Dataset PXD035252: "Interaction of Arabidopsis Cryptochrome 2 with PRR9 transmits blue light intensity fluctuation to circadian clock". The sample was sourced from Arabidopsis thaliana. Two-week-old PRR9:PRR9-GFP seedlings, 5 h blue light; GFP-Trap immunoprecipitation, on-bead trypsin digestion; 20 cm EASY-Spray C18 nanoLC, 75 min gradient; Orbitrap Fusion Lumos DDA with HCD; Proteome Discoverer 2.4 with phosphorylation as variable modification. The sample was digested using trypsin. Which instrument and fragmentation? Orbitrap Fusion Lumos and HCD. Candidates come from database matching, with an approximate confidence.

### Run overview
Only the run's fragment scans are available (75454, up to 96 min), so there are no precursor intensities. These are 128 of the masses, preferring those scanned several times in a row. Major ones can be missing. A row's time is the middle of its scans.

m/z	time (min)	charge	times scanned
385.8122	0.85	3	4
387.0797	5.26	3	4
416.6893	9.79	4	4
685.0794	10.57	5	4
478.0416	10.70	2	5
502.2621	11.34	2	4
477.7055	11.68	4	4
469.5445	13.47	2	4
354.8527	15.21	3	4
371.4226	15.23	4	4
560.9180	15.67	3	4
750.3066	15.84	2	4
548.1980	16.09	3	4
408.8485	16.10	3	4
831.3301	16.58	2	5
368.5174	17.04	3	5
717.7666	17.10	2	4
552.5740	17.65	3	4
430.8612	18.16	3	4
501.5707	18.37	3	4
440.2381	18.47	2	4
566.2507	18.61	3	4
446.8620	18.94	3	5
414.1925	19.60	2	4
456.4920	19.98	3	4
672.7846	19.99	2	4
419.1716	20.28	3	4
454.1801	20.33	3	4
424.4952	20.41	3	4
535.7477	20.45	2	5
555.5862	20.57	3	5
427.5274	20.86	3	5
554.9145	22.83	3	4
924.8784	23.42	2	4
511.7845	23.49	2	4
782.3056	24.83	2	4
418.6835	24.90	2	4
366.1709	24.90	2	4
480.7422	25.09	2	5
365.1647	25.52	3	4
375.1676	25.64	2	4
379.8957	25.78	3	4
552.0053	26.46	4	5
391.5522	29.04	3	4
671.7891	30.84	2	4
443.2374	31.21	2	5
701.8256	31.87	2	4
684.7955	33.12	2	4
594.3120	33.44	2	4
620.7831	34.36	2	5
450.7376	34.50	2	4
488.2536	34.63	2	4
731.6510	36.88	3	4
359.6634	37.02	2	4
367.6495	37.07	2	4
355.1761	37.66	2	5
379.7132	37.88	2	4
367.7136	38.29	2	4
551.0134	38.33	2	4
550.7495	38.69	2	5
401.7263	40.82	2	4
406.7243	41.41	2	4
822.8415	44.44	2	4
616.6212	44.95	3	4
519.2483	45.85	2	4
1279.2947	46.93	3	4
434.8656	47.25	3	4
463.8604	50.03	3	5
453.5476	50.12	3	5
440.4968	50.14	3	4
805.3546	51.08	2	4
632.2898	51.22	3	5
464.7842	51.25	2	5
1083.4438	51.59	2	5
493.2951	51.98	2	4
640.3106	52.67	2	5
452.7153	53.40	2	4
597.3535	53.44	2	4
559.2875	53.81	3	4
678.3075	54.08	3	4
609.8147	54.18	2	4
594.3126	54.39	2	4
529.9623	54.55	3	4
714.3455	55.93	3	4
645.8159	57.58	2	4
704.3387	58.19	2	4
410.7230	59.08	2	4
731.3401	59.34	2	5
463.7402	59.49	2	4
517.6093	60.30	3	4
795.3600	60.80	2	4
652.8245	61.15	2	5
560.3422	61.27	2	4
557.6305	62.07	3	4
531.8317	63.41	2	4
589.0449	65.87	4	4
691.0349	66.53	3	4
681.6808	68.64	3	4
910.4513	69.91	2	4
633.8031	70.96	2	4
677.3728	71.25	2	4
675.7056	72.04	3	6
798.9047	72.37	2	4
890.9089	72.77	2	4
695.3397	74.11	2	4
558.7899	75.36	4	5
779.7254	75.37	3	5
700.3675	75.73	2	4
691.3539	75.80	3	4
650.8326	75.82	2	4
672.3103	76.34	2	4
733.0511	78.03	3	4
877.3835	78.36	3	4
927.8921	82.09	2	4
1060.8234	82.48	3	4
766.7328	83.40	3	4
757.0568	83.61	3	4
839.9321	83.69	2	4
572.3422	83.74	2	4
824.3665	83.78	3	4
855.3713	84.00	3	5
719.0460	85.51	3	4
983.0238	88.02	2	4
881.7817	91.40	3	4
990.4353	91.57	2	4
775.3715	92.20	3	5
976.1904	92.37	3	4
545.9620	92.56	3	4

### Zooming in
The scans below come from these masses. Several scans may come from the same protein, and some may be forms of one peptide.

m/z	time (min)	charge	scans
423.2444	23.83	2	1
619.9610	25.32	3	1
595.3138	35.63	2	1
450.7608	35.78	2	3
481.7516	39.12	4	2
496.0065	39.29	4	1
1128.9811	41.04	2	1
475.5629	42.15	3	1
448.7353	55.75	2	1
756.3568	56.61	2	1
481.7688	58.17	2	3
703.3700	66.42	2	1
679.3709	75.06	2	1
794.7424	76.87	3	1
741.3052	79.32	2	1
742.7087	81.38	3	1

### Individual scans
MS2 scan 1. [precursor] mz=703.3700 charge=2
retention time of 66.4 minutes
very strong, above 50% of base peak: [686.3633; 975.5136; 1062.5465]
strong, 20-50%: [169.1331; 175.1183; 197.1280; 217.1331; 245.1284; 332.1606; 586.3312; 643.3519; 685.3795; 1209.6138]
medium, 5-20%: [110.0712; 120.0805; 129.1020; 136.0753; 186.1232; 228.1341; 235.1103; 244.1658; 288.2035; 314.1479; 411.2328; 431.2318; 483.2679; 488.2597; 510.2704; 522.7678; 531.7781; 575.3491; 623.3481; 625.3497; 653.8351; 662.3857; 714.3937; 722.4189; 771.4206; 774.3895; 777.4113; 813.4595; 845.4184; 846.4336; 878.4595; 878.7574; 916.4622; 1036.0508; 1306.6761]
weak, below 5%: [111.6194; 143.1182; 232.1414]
Candidate: VPFSPTDSSTVLR
Assignment confidence: 99%
Protein: N(6)-adenosine-methyltransferase MT-A70-like (MTA, O82486)
Fragment matches: y9 (975.5136) | y10 (1062.5465) | y11 (1209.6138) | b2 (197.1280) | int(PF-CO) (217.1331) | int(PF) (245.1284) | int(PFS) (332.1606) | y1 (175.1183) | a2 (169.1331) | y6 (662.3857) | y8 (878.4595) | y12²⁺ (653.8351) | imm. F (120.0805) | y9²⁺ (488.2597) | y7 (777.4113) | y10-H2O²⁺ (522.7678) | y12 (1306.6761) | b4 (431.2318) | y10²⁺ (531.7781) | y2 (288.2035) | int(FS) (235.1103) | int(PFS-H2O) (314.1479) | y5 (575.3491) | b5-H2O (510.2704)

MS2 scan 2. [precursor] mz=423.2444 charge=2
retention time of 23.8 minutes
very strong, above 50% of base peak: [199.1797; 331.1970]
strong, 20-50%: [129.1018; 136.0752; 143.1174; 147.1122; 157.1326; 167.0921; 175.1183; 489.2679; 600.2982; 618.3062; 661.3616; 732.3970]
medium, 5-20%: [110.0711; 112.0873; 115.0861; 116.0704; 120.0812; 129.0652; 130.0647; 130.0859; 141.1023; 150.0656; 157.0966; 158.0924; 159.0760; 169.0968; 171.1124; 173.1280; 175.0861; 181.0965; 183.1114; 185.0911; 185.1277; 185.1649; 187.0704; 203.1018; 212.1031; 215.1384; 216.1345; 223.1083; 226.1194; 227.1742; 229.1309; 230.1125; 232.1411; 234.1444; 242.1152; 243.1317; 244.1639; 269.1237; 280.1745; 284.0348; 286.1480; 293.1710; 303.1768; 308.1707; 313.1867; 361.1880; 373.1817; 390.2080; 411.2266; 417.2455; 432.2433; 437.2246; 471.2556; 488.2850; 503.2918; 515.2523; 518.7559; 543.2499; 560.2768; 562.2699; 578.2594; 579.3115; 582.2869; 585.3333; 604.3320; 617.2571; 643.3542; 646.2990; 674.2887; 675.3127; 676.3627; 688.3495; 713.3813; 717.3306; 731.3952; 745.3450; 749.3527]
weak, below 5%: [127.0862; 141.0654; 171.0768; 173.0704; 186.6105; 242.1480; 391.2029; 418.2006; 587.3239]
Candidate: LAGTISGAR
Assignment confidence: 98%
Protein: UDP-glycosyltransferase 75D1 (UGT75D1, O23406)
Fragment matches: y8 (732.3970) | y7 (661.3616) | y1 (175.1183) | a2 (157.1326) | b2 (185.1277) | y5 (503.2918) | y4-NH3 (373.1817) | y1-NH3 (158.0924) | y4 (390.2080) | y7-H2O (643.3542) | y3-NH3 (286.1480) | imm. R-NH3 (112.0873) | y2-NH3 (229.1309) | y3 (303.1768) | b3 (242.1480)
Probably mixed in: LLEGTPSK (2+), giving y1 (147.1122) | b2 (227.1742) | y2 (234.1444) | y3 (331.1970) | y4 (432.2433) | y5 (489.2679) | y6 (618.3062) | y7 (731.3952)

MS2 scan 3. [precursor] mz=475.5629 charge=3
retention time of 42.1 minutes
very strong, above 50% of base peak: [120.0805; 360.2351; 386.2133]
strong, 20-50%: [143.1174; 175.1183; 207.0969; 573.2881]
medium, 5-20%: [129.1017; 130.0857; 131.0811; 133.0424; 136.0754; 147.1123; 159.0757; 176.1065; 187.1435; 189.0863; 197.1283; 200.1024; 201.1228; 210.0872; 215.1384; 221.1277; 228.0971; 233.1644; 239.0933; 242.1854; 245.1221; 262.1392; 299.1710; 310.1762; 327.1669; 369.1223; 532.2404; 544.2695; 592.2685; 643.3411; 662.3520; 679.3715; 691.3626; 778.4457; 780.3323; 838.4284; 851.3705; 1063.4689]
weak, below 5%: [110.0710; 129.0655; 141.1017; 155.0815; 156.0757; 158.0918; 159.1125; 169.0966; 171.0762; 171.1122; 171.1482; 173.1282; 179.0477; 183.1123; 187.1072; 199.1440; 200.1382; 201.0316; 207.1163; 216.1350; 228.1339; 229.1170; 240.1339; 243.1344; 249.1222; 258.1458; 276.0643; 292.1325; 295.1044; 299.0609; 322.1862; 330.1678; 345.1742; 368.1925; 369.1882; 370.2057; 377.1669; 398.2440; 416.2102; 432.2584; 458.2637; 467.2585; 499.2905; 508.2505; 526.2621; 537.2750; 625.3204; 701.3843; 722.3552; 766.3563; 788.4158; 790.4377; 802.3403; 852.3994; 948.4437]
Candidate: FTIDC(+57.02)SKPVDDK
Assignment confidence: 98%
Protein: Large ribosomal subunit protein eL22y (RPL22C, Q9FE58) (or a close relative)
Fragment matches: imm. F (120.0805) | y5 (573.2881) | y1-H2O (129.1017) | a2 (221.1277) | y2 (262.1392) | y1 (147.1123) | y3²⁺ (189.0863) | y9 (1063.4689) | y1-NH3 (130.0857) | y9²⁺ (532.2404) | imm. C(cam) (133.0424) | y7 (788.4158) | y6 (701.3843) | b2 (249.1222) | y8 (948.4437) | y3 (377.1669) | b7 (852.3994)

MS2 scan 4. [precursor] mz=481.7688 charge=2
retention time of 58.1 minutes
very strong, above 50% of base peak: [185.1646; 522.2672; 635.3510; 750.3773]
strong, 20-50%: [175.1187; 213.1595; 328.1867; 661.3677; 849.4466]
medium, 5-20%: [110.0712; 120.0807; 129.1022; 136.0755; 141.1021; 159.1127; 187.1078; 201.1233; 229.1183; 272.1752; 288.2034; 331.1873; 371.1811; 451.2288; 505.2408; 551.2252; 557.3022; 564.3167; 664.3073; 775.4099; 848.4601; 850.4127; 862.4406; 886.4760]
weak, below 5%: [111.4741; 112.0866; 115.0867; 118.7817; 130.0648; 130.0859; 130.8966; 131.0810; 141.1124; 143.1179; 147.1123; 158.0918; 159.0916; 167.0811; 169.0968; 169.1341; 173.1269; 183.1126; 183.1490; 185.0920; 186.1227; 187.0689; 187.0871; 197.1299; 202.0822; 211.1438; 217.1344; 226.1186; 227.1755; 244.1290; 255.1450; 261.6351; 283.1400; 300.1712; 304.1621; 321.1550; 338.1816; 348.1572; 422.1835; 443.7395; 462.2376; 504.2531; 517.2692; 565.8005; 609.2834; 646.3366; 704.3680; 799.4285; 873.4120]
Candidate: IVDIPSYR
Assignment confidence: 99%
Protein: Small ribosomal subunit protein uS4c (rps4, P56799)
Fragment matches: y6 (750.3773) | y4 (522.2672) | a2 (185.1646) | y5 (635.3510) | b3 (328.1867) | b2 (213.1595) | y7 (849.4466) | y1 (175.1187) | y4-NH3 (505.2408) | imm. Y (136.0755) | int(DI-CO) (201.1233) | int(DI) (229.1183) | y2-NH3 (321.1550) | y4²⁺ (261.6351) | y2 (338.1816) | y1-NH3 (158.0918) | int(IP-CO) (183.1490) | int(IP) (211.1438) | int(PS) (185.0920) | y4-H2O (504.2531) | int(PS-H2O) (167.0811) | int(PSY) (348.1572) | imm. R-NH3 (112.0866)

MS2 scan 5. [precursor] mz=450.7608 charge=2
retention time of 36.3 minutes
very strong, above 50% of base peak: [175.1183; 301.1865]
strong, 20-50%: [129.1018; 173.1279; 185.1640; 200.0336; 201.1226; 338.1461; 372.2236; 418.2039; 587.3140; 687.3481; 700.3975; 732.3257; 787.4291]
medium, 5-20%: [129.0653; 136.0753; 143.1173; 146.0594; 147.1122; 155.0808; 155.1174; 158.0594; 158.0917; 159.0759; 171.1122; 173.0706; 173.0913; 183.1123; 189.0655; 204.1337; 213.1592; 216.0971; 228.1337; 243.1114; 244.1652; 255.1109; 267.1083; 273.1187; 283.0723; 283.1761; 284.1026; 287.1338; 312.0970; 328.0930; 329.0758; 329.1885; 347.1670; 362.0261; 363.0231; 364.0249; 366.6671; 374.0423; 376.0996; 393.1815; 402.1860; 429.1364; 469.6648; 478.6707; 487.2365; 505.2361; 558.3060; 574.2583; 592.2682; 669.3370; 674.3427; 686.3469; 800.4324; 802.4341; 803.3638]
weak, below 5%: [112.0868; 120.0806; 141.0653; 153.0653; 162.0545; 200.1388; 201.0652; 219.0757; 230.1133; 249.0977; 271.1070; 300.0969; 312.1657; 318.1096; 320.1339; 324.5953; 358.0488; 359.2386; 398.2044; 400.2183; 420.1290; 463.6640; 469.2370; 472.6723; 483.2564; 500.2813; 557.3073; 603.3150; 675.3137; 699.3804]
Candidate: LSLSQPQK
Assignment confidence: 99%
Protein: Tetratricopeptide repeat (TPR)-like superfamily protein (At5g01110, A0A1P8BGD3)
Fragment matches: a2 (173.1279) | y5 (587.3140) | y7 (787.4291) | b2 (201.1226) | y6 (700.3975) | y3 (372.2236) | y1-H2O (129.1018) | y1 (147.1122) | b2-H2O (183.1123) | y4-NH3 (483.2564) | y4 (500.2813)

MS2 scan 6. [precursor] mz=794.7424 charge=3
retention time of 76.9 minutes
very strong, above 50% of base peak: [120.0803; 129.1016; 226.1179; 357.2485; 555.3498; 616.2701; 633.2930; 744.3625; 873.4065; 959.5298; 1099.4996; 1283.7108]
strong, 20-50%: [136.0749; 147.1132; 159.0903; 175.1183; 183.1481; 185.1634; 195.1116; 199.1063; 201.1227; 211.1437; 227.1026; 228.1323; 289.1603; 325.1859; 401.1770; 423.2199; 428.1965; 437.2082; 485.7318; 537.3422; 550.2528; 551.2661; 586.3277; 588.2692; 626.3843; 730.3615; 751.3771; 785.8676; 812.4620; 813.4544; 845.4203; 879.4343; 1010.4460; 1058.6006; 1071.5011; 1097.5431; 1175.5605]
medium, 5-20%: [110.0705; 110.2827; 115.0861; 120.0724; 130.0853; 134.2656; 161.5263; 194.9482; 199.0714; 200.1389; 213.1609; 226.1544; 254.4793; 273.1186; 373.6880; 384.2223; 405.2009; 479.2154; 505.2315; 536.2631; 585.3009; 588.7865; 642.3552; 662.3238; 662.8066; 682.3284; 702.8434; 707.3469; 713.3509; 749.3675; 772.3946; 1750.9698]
Candidate: REDSQKEPEPQVFWAPTPLK
Assignment confidence: 99%
Protein: Uncharacterized protein AT4g32610 (F4D11.190, O65538)
Fragment matches: y3 (357.2485) | b7 (873.4065) | int(PQ) (226.1179) | b9 (1099.4996) | imm. F (120.0803) | y5 (555.3498) | y8 (959.5298) | b5 (616.2701) | y1-H2O (129.1016) | y11 (1283.7108) | b6 (744.3625) | b8²⁺ (485.7318) | y9 (1058.6006) | y6 (626.3843) | b3 (401.1770) | a9 (1071.5011) | int(PQV) (325.1859) | y7 (812.4620) | b7²⁺ (437.2082) | b7-H2O²⁺ (428.1965) | a5 (588.2692) | int(EP) (227.1026) | b9²⁺ (550.2528) | b13²⁺ (785.8676) | imm. W (159.0903) | y1 (147.1132) | int(PL-CO) (183.1481) | int(PT) (199.1063) | y5-H2O (537.3422) | int(QV) (228.1323) | int(PL) (211.1437) | b11²⁺ (662.8066) | y1-NH3 (130.0853) | int(QV-CO) (200.1389) | y11²⁺ (642.3552)

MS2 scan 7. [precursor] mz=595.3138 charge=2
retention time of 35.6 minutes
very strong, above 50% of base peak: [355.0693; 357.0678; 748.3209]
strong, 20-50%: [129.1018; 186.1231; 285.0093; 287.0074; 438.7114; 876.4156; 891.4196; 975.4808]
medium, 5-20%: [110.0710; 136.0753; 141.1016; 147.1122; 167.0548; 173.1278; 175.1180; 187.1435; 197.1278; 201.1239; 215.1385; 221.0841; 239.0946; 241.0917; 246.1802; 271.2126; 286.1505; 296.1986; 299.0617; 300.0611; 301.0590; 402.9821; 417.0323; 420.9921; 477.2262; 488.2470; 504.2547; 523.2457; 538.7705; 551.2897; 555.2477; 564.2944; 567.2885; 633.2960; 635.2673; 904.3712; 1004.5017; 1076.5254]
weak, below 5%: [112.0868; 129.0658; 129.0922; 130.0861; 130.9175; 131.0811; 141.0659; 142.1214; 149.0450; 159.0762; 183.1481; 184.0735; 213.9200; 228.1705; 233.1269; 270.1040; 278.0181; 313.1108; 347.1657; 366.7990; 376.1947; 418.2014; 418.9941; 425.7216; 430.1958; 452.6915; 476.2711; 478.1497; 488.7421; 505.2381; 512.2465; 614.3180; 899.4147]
Candidate: ITVKDEQNSR
Assignment confidence: 99%
Protein: Small ribosomal subunit protein uS4c (rps4, P56799)
Fragment matches: y6 (748.3209) | y7 (876.4156) | y7²⁺ (438.7114) | y8 (975.4808) | y9²⁺ (538.7705) | b2-H2O (197.1278) | y1 (175.1180) | y5 (633.2960) | a2 (187.1435) | y8²⁺ (488.2470) | b2 (215.1385) | y4 (504.2547) | y9 (1076.5254) | b3-H2O (296.1986) | imm. R-NH3 (112.0868) | y3 (376.1947) | y7-NH3²⁺ (430.1958)

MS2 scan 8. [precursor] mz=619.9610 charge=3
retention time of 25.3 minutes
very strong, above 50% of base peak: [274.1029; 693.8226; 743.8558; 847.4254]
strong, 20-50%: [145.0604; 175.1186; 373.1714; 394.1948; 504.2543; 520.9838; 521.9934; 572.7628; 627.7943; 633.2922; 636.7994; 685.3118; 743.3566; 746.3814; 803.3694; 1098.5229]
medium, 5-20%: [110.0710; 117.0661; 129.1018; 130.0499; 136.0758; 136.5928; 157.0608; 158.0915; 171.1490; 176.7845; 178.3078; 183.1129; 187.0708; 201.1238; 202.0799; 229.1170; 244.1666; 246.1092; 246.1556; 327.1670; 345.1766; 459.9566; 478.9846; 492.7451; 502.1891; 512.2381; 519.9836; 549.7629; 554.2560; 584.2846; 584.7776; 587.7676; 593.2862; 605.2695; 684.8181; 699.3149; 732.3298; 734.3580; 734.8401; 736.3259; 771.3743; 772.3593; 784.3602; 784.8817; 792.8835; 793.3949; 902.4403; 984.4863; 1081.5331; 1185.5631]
Candidate: SGEVVNSSGGHTLENGSAR
Assignment confidence: 99%
Protein: Regulator of nonsense transcripts UPF3 (UPF3, Q9FVW4)
Fragment matches: b3 (274.1029) | y14²⁺ (693.8226) | y8 (847.4254) | y15²⁺+i (743.8558) | y15²⁺ (743.3566) | b2 (145.0604) | y13-H2O²⁺ (627.7943) | y1 (175.1186) | y13²⁺ (636.7994) | y6 (633.2922) | y14-NH3²⁺ (685.3118) | b4 (373.1714) | y7 (746.3814) | y11 (1098.5229) | y5 (504.2543) | y9²⁺ (492.7451) | a4 (345.1766) | y16²⁺ (792.8835) | y9 (984.4863) | y14-H2O²⁺ (684.8181) | y2 (246.1556) | y12 (1185.5631) | y12-H2O²⁺ (584.2846) | a3 (246.1092) | y11²⁺ (549.7629) | int(GE) (187.0708) | y12²⁺ (593.2862) | y12-NH3²⁺ (584.7776) | int(EV-CO) (201.1238) | int(EV) (229.1170) | b15²⁺ (734.8401) | imm. H (110.0710) | y15-H2O²⁺ (734.3580) | int(NS) (202.0799) | a2 (117.0661) | y1-NH3 (158.0915)

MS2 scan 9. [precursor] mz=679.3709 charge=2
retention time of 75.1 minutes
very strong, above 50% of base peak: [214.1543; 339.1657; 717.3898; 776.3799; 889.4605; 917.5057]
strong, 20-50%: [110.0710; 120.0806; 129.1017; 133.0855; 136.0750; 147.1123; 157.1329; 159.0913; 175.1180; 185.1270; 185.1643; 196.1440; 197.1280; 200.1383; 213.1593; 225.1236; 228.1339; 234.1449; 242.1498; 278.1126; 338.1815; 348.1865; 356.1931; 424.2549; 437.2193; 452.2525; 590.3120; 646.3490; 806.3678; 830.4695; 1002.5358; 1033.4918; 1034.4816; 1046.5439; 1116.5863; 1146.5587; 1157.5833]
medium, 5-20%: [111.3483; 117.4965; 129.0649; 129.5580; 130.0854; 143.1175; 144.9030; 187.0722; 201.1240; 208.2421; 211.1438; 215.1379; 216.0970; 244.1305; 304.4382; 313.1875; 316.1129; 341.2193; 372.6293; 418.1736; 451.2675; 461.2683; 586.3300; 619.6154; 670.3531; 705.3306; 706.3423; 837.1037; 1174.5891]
Candidate: QINLIADEINSK
Assignment confidence: 99%
Protein: Probable alpha,alpha-trehalose-phosphate synthase [UDP-forming] 11 (TPS11, Q9ZV48)
Fragment matches: b3-NH3 (339.1657) | y7 (776.3799) | a2 (214.1543) | y8 (889.4605) | y10 (1116.5863) | y3 (348.1865) | y1-H2O (129.1017) | b3-H2O (338.1815) | y5 (590.3120) | b2-NH3 (225.1236) | b2 (242.1498) | y9 (1002.5358) | b3 (356.1931) | y2 (234.1449) | y1 (147.1123) | b4-NH3 (452.2525) | int(ADE) (316.1129) | b4-H2O (451.2675) | int(INL) (341.2193) | prec-H2O²⁺ (670.3531) | y4 (461.2683) | y6 (705.3306) | y1-NH3 (130.0854)
Probably mixed in: ALQESLASELAAR (2+), giving y1 (175.1180) | b2 (185.1270) | b3 (313.1875) | y6 (646.3490) | y7 (717.3898) | y8 (830.4695) | y9 (917.5057) | y10 (1046.5439)

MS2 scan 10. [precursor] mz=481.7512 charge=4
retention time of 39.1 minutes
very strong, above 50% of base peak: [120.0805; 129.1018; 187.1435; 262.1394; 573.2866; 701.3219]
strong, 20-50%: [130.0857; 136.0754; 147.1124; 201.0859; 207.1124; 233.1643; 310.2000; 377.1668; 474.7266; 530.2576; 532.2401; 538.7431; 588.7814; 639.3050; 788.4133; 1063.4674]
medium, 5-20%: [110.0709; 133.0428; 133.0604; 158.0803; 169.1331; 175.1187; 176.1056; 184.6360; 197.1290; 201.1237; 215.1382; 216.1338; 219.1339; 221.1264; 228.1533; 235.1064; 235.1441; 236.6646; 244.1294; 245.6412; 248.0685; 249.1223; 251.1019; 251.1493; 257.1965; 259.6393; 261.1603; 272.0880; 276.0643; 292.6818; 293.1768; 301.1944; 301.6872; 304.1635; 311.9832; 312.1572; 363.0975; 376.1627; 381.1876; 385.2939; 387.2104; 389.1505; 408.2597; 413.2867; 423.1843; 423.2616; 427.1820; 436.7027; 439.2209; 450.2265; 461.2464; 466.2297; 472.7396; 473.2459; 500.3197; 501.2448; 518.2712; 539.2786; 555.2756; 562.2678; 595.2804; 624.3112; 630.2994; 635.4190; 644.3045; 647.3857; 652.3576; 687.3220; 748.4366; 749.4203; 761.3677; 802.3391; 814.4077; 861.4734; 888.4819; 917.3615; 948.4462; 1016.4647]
Compared with scan 3, the neutral mass is about 499.31 Da heavier. Recurring here: that scan's y1, y2, y3, y5, y7, y8, y9 and y9²⁺. Shifted by that mass: scan 3's b2 to 748.4366 (b7 here).
Candidate: KKGVSFTIDC(+57.02)SKPVDDK
Assignment confidence: 99%
Protein: Large ribosomal subunit protein eL22y (RPL22C, Q9FE58) (or a close relative)
Fragment matches: imm. F (120.0805) | b2²⁺ (129.1018) | y2 (262.1394) | y5 (573.2866) | y9²⁺ (532.2401) | y1 (147.1124) | y9 (1063.4674) | y10²⁺ (588.7814) | y8²⁺ (474.7266) | y11²⁺ (639.3050) | y1-NH3 (130.0857) | y7 (788.4133) | y3 (377.1668) | y8 (948.4462) | b7 (748.4366) | b5 (500.3197) | int(PVDD) (427.1820) | b6 (647.3857) | int(PVD) (312.1572) | b2 (257.1965) | y2-H2O (244.1294) | b4 (413.2867) | int(DC(+57.02)S) (363.0975) | a4 (385.2939) | y11-H2O²⁺ (630.2994) | imm. C(cam) (133.0428) | y5-H2O (555.2756) | int(C(+57.02)SK) (376.1627) | int(IDC(+57.02)) (389.1505)

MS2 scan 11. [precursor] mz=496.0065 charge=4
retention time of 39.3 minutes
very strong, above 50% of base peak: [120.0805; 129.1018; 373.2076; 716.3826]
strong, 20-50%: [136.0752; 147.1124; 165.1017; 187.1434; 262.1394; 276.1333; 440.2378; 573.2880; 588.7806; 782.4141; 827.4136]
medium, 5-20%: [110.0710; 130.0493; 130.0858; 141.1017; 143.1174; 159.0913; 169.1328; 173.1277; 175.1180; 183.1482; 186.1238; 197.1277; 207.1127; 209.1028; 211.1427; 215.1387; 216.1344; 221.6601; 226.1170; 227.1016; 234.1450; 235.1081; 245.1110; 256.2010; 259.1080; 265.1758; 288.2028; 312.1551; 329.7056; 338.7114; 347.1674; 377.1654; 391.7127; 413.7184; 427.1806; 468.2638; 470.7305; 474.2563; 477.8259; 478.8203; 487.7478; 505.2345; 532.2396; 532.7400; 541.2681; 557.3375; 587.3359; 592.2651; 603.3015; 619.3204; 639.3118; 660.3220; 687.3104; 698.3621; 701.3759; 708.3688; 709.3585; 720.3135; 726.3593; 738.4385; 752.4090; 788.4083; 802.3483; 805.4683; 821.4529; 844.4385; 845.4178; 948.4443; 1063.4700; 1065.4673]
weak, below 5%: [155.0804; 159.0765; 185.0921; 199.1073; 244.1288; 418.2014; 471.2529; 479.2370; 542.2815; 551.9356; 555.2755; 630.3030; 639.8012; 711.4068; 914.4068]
Against scan 10, this peptide measures about 57.02 Da heavier. Recurring here: that scan's y3, y5, y7, y8, y9, y9²⁺, y10²⁺ and y11²⁺. Shifted by that mass: scan 10's b5 to 557.3375.
Candidate: (+57.02)-KKGVSFTIDC(+57.02)SKPVDDK
Assignment confidence: 70%
Protein: Large ribosomal subunit protein eL22y (RPL22C, Q9FE58) (or a close relative), if the peptide is right
Fragment matches: imm. F (120.0805) | y1-H2O (129.1018) | y5 (573.2880) | y2 (262.1394) | y1 (147.1124) | y10²⁺ (588.7806) | y9²⁺+i (532.7400) | y9 (1063.4700) | y9²⁺ (532.2396) | y11²⁺ (639.3118) | y1-NH3 (130.0858) | y7 (788.4083) | y3 (377.1654) | int(PVDD) (427.1806) | int(PVD) (312.1551) | y6 (701.3759) | y2-NH3 (245.1110) | b5 (557.3375) | b1 (186.1238) | y8 (948.4443) | y11-H2O²⁺ (630.3030) | y2-H2O (244.1288) | y5-H2O (555.2755)

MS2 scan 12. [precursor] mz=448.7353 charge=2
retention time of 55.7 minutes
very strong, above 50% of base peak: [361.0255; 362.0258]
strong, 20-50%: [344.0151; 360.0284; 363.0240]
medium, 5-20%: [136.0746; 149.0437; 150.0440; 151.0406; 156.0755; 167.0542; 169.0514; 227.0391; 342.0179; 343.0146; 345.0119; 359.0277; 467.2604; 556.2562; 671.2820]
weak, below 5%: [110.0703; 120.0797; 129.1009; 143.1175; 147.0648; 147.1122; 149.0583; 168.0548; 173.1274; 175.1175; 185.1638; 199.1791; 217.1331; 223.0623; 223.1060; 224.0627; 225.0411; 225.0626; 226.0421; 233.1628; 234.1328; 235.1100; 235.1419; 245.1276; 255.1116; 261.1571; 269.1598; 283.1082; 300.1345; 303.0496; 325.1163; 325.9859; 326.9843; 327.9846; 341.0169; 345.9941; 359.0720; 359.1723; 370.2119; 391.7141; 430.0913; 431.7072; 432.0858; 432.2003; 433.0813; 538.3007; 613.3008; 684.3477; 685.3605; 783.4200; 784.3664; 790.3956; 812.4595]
Candidate: NPFAPTLH
Assignment confidence: 90%
Protein: Coproporphyrinogen-III oxidase 1, chloroplastic (CPX1, Q9LR75) (or a close relative)
Fragment matches: y1 (156.0755) | y4 (467.2604) | imm. F (120.0797) | y4²⁺ (234.1328) | imm. H (110.0703) | y6 (685.3605) | y5 (538.3007) | y2 (269.1598) | b3 (359.1723) | y3 (370.2119) | y7²⁺ (391.7141)

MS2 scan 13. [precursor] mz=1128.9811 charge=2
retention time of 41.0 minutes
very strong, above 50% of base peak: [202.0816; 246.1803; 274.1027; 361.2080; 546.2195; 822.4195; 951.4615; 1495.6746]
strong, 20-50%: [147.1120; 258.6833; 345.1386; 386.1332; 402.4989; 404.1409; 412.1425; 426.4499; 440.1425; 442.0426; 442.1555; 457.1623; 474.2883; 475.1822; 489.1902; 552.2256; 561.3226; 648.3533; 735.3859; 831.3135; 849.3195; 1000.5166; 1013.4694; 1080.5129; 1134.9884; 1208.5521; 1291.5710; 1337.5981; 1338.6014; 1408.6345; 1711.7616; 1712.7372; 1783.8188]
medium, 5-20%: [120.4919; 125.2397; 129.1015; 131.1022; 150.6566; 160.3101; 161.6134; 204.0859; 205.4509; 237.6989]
Candidate: SNSDAASESAEQEESSSSIDVK
Assignment confidence: 99%
Protein: Uncharacterized protein AT4g32610 (F4D11.190, O65538)
Fragment matches: y2 (246.1803) | b2 (202.0816) | y8 (822.4195) | y3 (361.2080) | y14 (1495.6746) | y9 (951.4615) | int(SDA) (274.1027) | b6 (546.2195) | y6 (648.3533) | y13 (1408.6345) | y16 (1711.7616) | b4 (404.1409) | y5 (561.3226) | b4-H2O (386.1332) | y1 (147.1120) | y12+i (1338.6014) | y10 (1080.5129) | y11 (1208.5521) | y12 (1337.5981) | y4 (474.2883) | b5-H2O (457.1623) | y7 (735.3859) | b9-H2O (831.3135) | b9 (849.3195) | b5 (475.1822) | int(SDAA) (345.1386) | y1-H2O (129.1015)

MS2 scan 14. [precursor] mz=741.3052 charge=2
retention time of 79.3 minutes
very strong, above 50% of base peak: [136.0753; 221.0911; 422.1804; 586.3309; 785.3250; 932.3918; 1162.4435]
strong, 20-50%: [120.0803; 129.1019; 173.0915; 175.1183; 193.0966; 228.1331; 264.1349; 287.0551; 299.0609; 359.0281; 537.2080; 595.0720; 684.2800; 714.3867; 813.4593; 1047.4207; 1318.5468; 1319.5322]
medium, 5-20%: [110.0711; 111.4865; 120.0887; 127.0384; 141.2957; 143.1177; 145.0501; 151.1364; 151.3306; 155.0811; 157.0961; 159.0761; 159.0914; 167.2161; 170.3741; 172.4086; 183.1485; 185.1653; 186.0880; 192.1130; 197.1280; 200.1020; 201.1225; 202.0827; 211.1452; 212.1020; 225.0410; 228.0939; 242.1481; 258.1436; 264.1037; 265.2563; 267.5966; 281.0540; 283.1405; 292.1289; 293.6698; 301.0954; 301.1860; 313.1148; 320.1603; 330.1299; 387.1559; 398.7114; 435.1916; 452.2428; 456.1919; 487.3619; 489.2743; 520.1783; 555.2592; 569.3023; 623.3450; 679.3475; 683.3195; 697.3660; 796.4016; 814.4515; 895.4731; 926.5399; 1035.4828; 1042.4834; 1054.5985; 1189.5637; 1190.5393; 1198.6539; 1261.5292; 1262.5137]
Candidate: YGVDDFTFDSC(+57.02)R
Assignment confidence: 99%
Protein: At3g27180 (At3g27180, B3DNP3)
Fragment matches: imm. Y (136.0753) | y9 (1162.4435) | b2 (221.0911) | y7 (932.3918) | y6 (785.3250) | y3 (422.1804) | y8 (1047.4207) | a2 (193.0966) | y1 (175.1183) | y5 (684.2800) | imm. F (120.0803) | y4 (537.2080) | y11 (1318.5468) | y4-NH3 (520.1783) | y10 (1261.5292) | int(VDD) (330.1299) | b4 (435.1916) | b3 (320.1603)

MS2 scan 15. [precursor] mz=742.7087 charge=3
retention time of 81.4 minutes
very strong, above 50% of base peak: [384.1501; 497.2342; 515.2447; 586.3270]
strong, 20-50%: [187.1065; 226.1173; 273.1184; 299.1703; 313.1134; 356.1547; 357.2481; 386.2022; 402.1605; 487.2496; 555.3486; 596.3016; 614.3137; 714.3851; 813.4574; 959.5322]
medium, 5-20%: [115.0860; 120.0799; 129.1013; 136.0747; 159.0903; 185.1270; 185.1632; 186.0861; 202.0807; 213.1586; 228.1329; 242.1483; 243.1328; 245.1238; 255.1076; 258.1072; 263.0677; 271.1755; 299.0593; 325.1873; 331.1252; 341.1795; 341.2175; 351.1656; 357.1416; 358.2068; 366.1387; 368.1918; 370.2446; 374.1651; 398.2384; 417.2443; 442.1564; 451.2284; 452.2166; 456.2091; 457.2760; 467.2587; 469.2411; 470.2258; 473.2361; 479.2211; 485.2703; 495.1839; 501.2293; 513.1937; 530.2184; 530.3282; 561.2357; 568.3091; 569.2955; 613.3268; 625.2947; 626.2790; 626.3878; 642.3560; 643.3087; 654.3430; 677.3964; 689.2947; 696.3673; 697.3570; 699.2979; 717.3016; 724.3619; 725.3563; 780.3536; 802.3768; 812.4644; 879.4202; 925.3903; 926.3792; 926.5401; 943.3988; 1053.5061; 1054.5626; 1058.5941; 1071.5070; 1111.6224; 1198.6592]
Relative to scan 6, the neutral mass is about 156.10 Da lighter. Recurring here: scan 6's y3, y5, y6, y7, y8, y9 and y11²⁺. Moved by the same mass: scan 6's b7 to 717.3016 (b6 here), b9 to 943.3988 (b8 here).
Candidate: EDSQKEPEPQVFWAPTPLK
Assignment confidence: 90%
Protein: Uncharacterized protein AT4g32610 (F4D11.190, O65538)
Fragment matches: y8 (959.5322) | y3 (357.2481) | y5 (555.3486) | y6 (626.3878) | y7 (812.4644) | imm. F (120.0799) | b8-H2O (925.3903) | b4-H2O (442.1564) | b6-H2O (699.2979) | b8 (943.3988) | y9 (1058.5941) | b6 (717.3016) | y1-H2O (129.1013) | y11²⁺ (642.3560) | imm. W (159.0903) | b8-NH3 (926.3792)

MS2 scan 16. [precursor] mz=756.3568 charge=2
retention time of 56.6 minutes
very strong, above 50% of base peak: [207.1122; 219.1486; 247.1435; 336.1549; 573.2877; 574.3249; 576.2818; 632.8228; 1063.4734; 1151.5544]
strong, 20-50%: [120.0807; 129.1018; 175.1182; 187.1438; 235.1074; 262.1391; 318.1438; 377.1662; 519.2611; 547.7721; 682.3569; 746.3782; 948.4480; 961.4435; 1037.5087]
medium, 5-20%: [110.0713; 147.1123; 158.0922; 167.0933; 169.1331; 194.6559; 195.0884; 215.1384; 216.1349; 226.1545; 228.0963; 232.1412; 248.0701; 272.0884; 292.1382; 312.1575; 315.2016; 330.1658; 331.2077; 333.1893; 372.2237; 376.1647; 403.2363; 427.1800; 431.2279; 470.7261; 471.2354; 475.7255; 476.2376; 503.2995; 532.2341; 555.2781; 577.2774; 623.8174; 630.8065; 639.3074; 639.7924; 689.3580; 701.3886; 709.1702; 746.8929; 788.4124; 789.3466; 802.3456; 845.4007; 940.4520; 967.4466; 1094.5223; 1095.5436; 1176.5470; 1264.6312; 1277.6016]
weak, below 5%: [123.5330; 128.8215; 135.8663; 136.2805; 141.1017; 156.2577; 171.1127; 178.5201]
Against scan 3, this peptide measures about 87.03 Da heavier. Recurring here: that scan's y2, y3, y5, y6, y7, y8, y9 and y9²⁺. Shifted by that mass: scan 3's b2 to 336.1549 (b3 here).
Candidate: SFTIDC(+57.02)SKPVDDK
Assignment confidence: 99%
Protein: Large ribosomal subunit protein eL22y (RPL22C, Q9FE58) (or a close relative)
Fragment matches: a2 (207.1122) | y5 (573.2877) | y9 (1063.4734) | b3 (336.1549) | b2 (235.1074) | b3-H2O (318.1438) | y1-H2O (129.1018) | y2 (262.1391) | imm. F (120.0807) | y8 (948.4480) | y3 (377.1662) | y10 (1176.5470) | y1 (147.1123) | y11 (1277.6016) | y5-H2O (555.2781) | y7 (788.4124) | y9²⁺ (532.2341) | y11²⁺ (639.3074) | int(TID) (330.1658) | y4 (476.2376) | int(PVD) (312.1575) | b4-H2O (431.2279) | int(PVDD) (427.1800) | int(C(+57.02)SK) (376.1647) | y6 (701.3886)

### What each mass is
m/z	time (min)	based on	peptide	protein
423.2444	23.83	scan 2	LAGTISGAR	UGT75D1
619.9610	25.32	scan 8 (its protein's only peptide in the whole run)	SGEVVNSSGGHTLENGSAR	UPF3 (rests on one peptide)
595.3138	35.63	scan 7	ITVKDEQNSR	rps4
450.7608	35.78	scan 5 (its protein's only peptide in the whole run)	LSLSQPQK	Tetratricopeptide repeat (TPR)-like superfamily protein (A0A1P8BGD3) (rests on one peptide)
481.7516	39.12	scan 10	KKGVSFTIDC(+57.02)SKPVDDK	RPL22C (or a close relative)
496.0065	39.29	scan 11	(+57.02)-KKGVSFTIDC(+57.02)SKPVDDK (uncertain)	RPL22C (or a close relative), if the peptide is right
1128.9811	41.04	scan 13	SNSDAASESAEQEESSSSIDVK	F4D11.190
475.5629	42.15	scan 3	FTIDC(+57.02)SKPVDDK	RPL22C (or a close relative)
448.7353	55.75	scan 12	NPFAPTLH	CPX1 (or a close relative)
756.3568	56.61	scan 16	SFTIDC(+57.02)SKPVDDK	RPL22C (or a close relative)
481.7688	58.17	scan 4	IVDIPSYR	rps4
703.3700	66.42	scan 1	VPFSPTDSSTVLR	MTA
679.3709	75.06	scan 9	QINLIADEINSK	TPS11
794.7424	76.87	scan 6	REDSQKEPEPQVFWAPTPLK	F4D11.190
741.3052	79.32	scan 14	YGVDDFTFDSC(+57.02)R	At3g27180 (B3DNP3)
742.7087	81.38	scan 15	EDSQKEPEPQVFWAPTPLK	F4D11.190

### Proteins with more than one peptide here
- Scans 3, 10 and 16: 3 peptides of Large ribosomal subunit protein eL22y (RPL22C, Q9FE58). These scans cover residues 13-29 of its 124 residues. Each could also come from a close relative. Scan 11 may belong here too.
- Scans 4 and 7: 2 peptides of Small ribosomal subunit protein uS4c (rps4, P56799). These scans cover residues 122-129 and 136-145 of its 201 residues.
- Scans 6, 13 and 15: 3 peptides of Uncharacterized protein AT4g32610 (F4D11.190, O65538). These scans cover residues 45-64 and 241-262 of its 557 residues.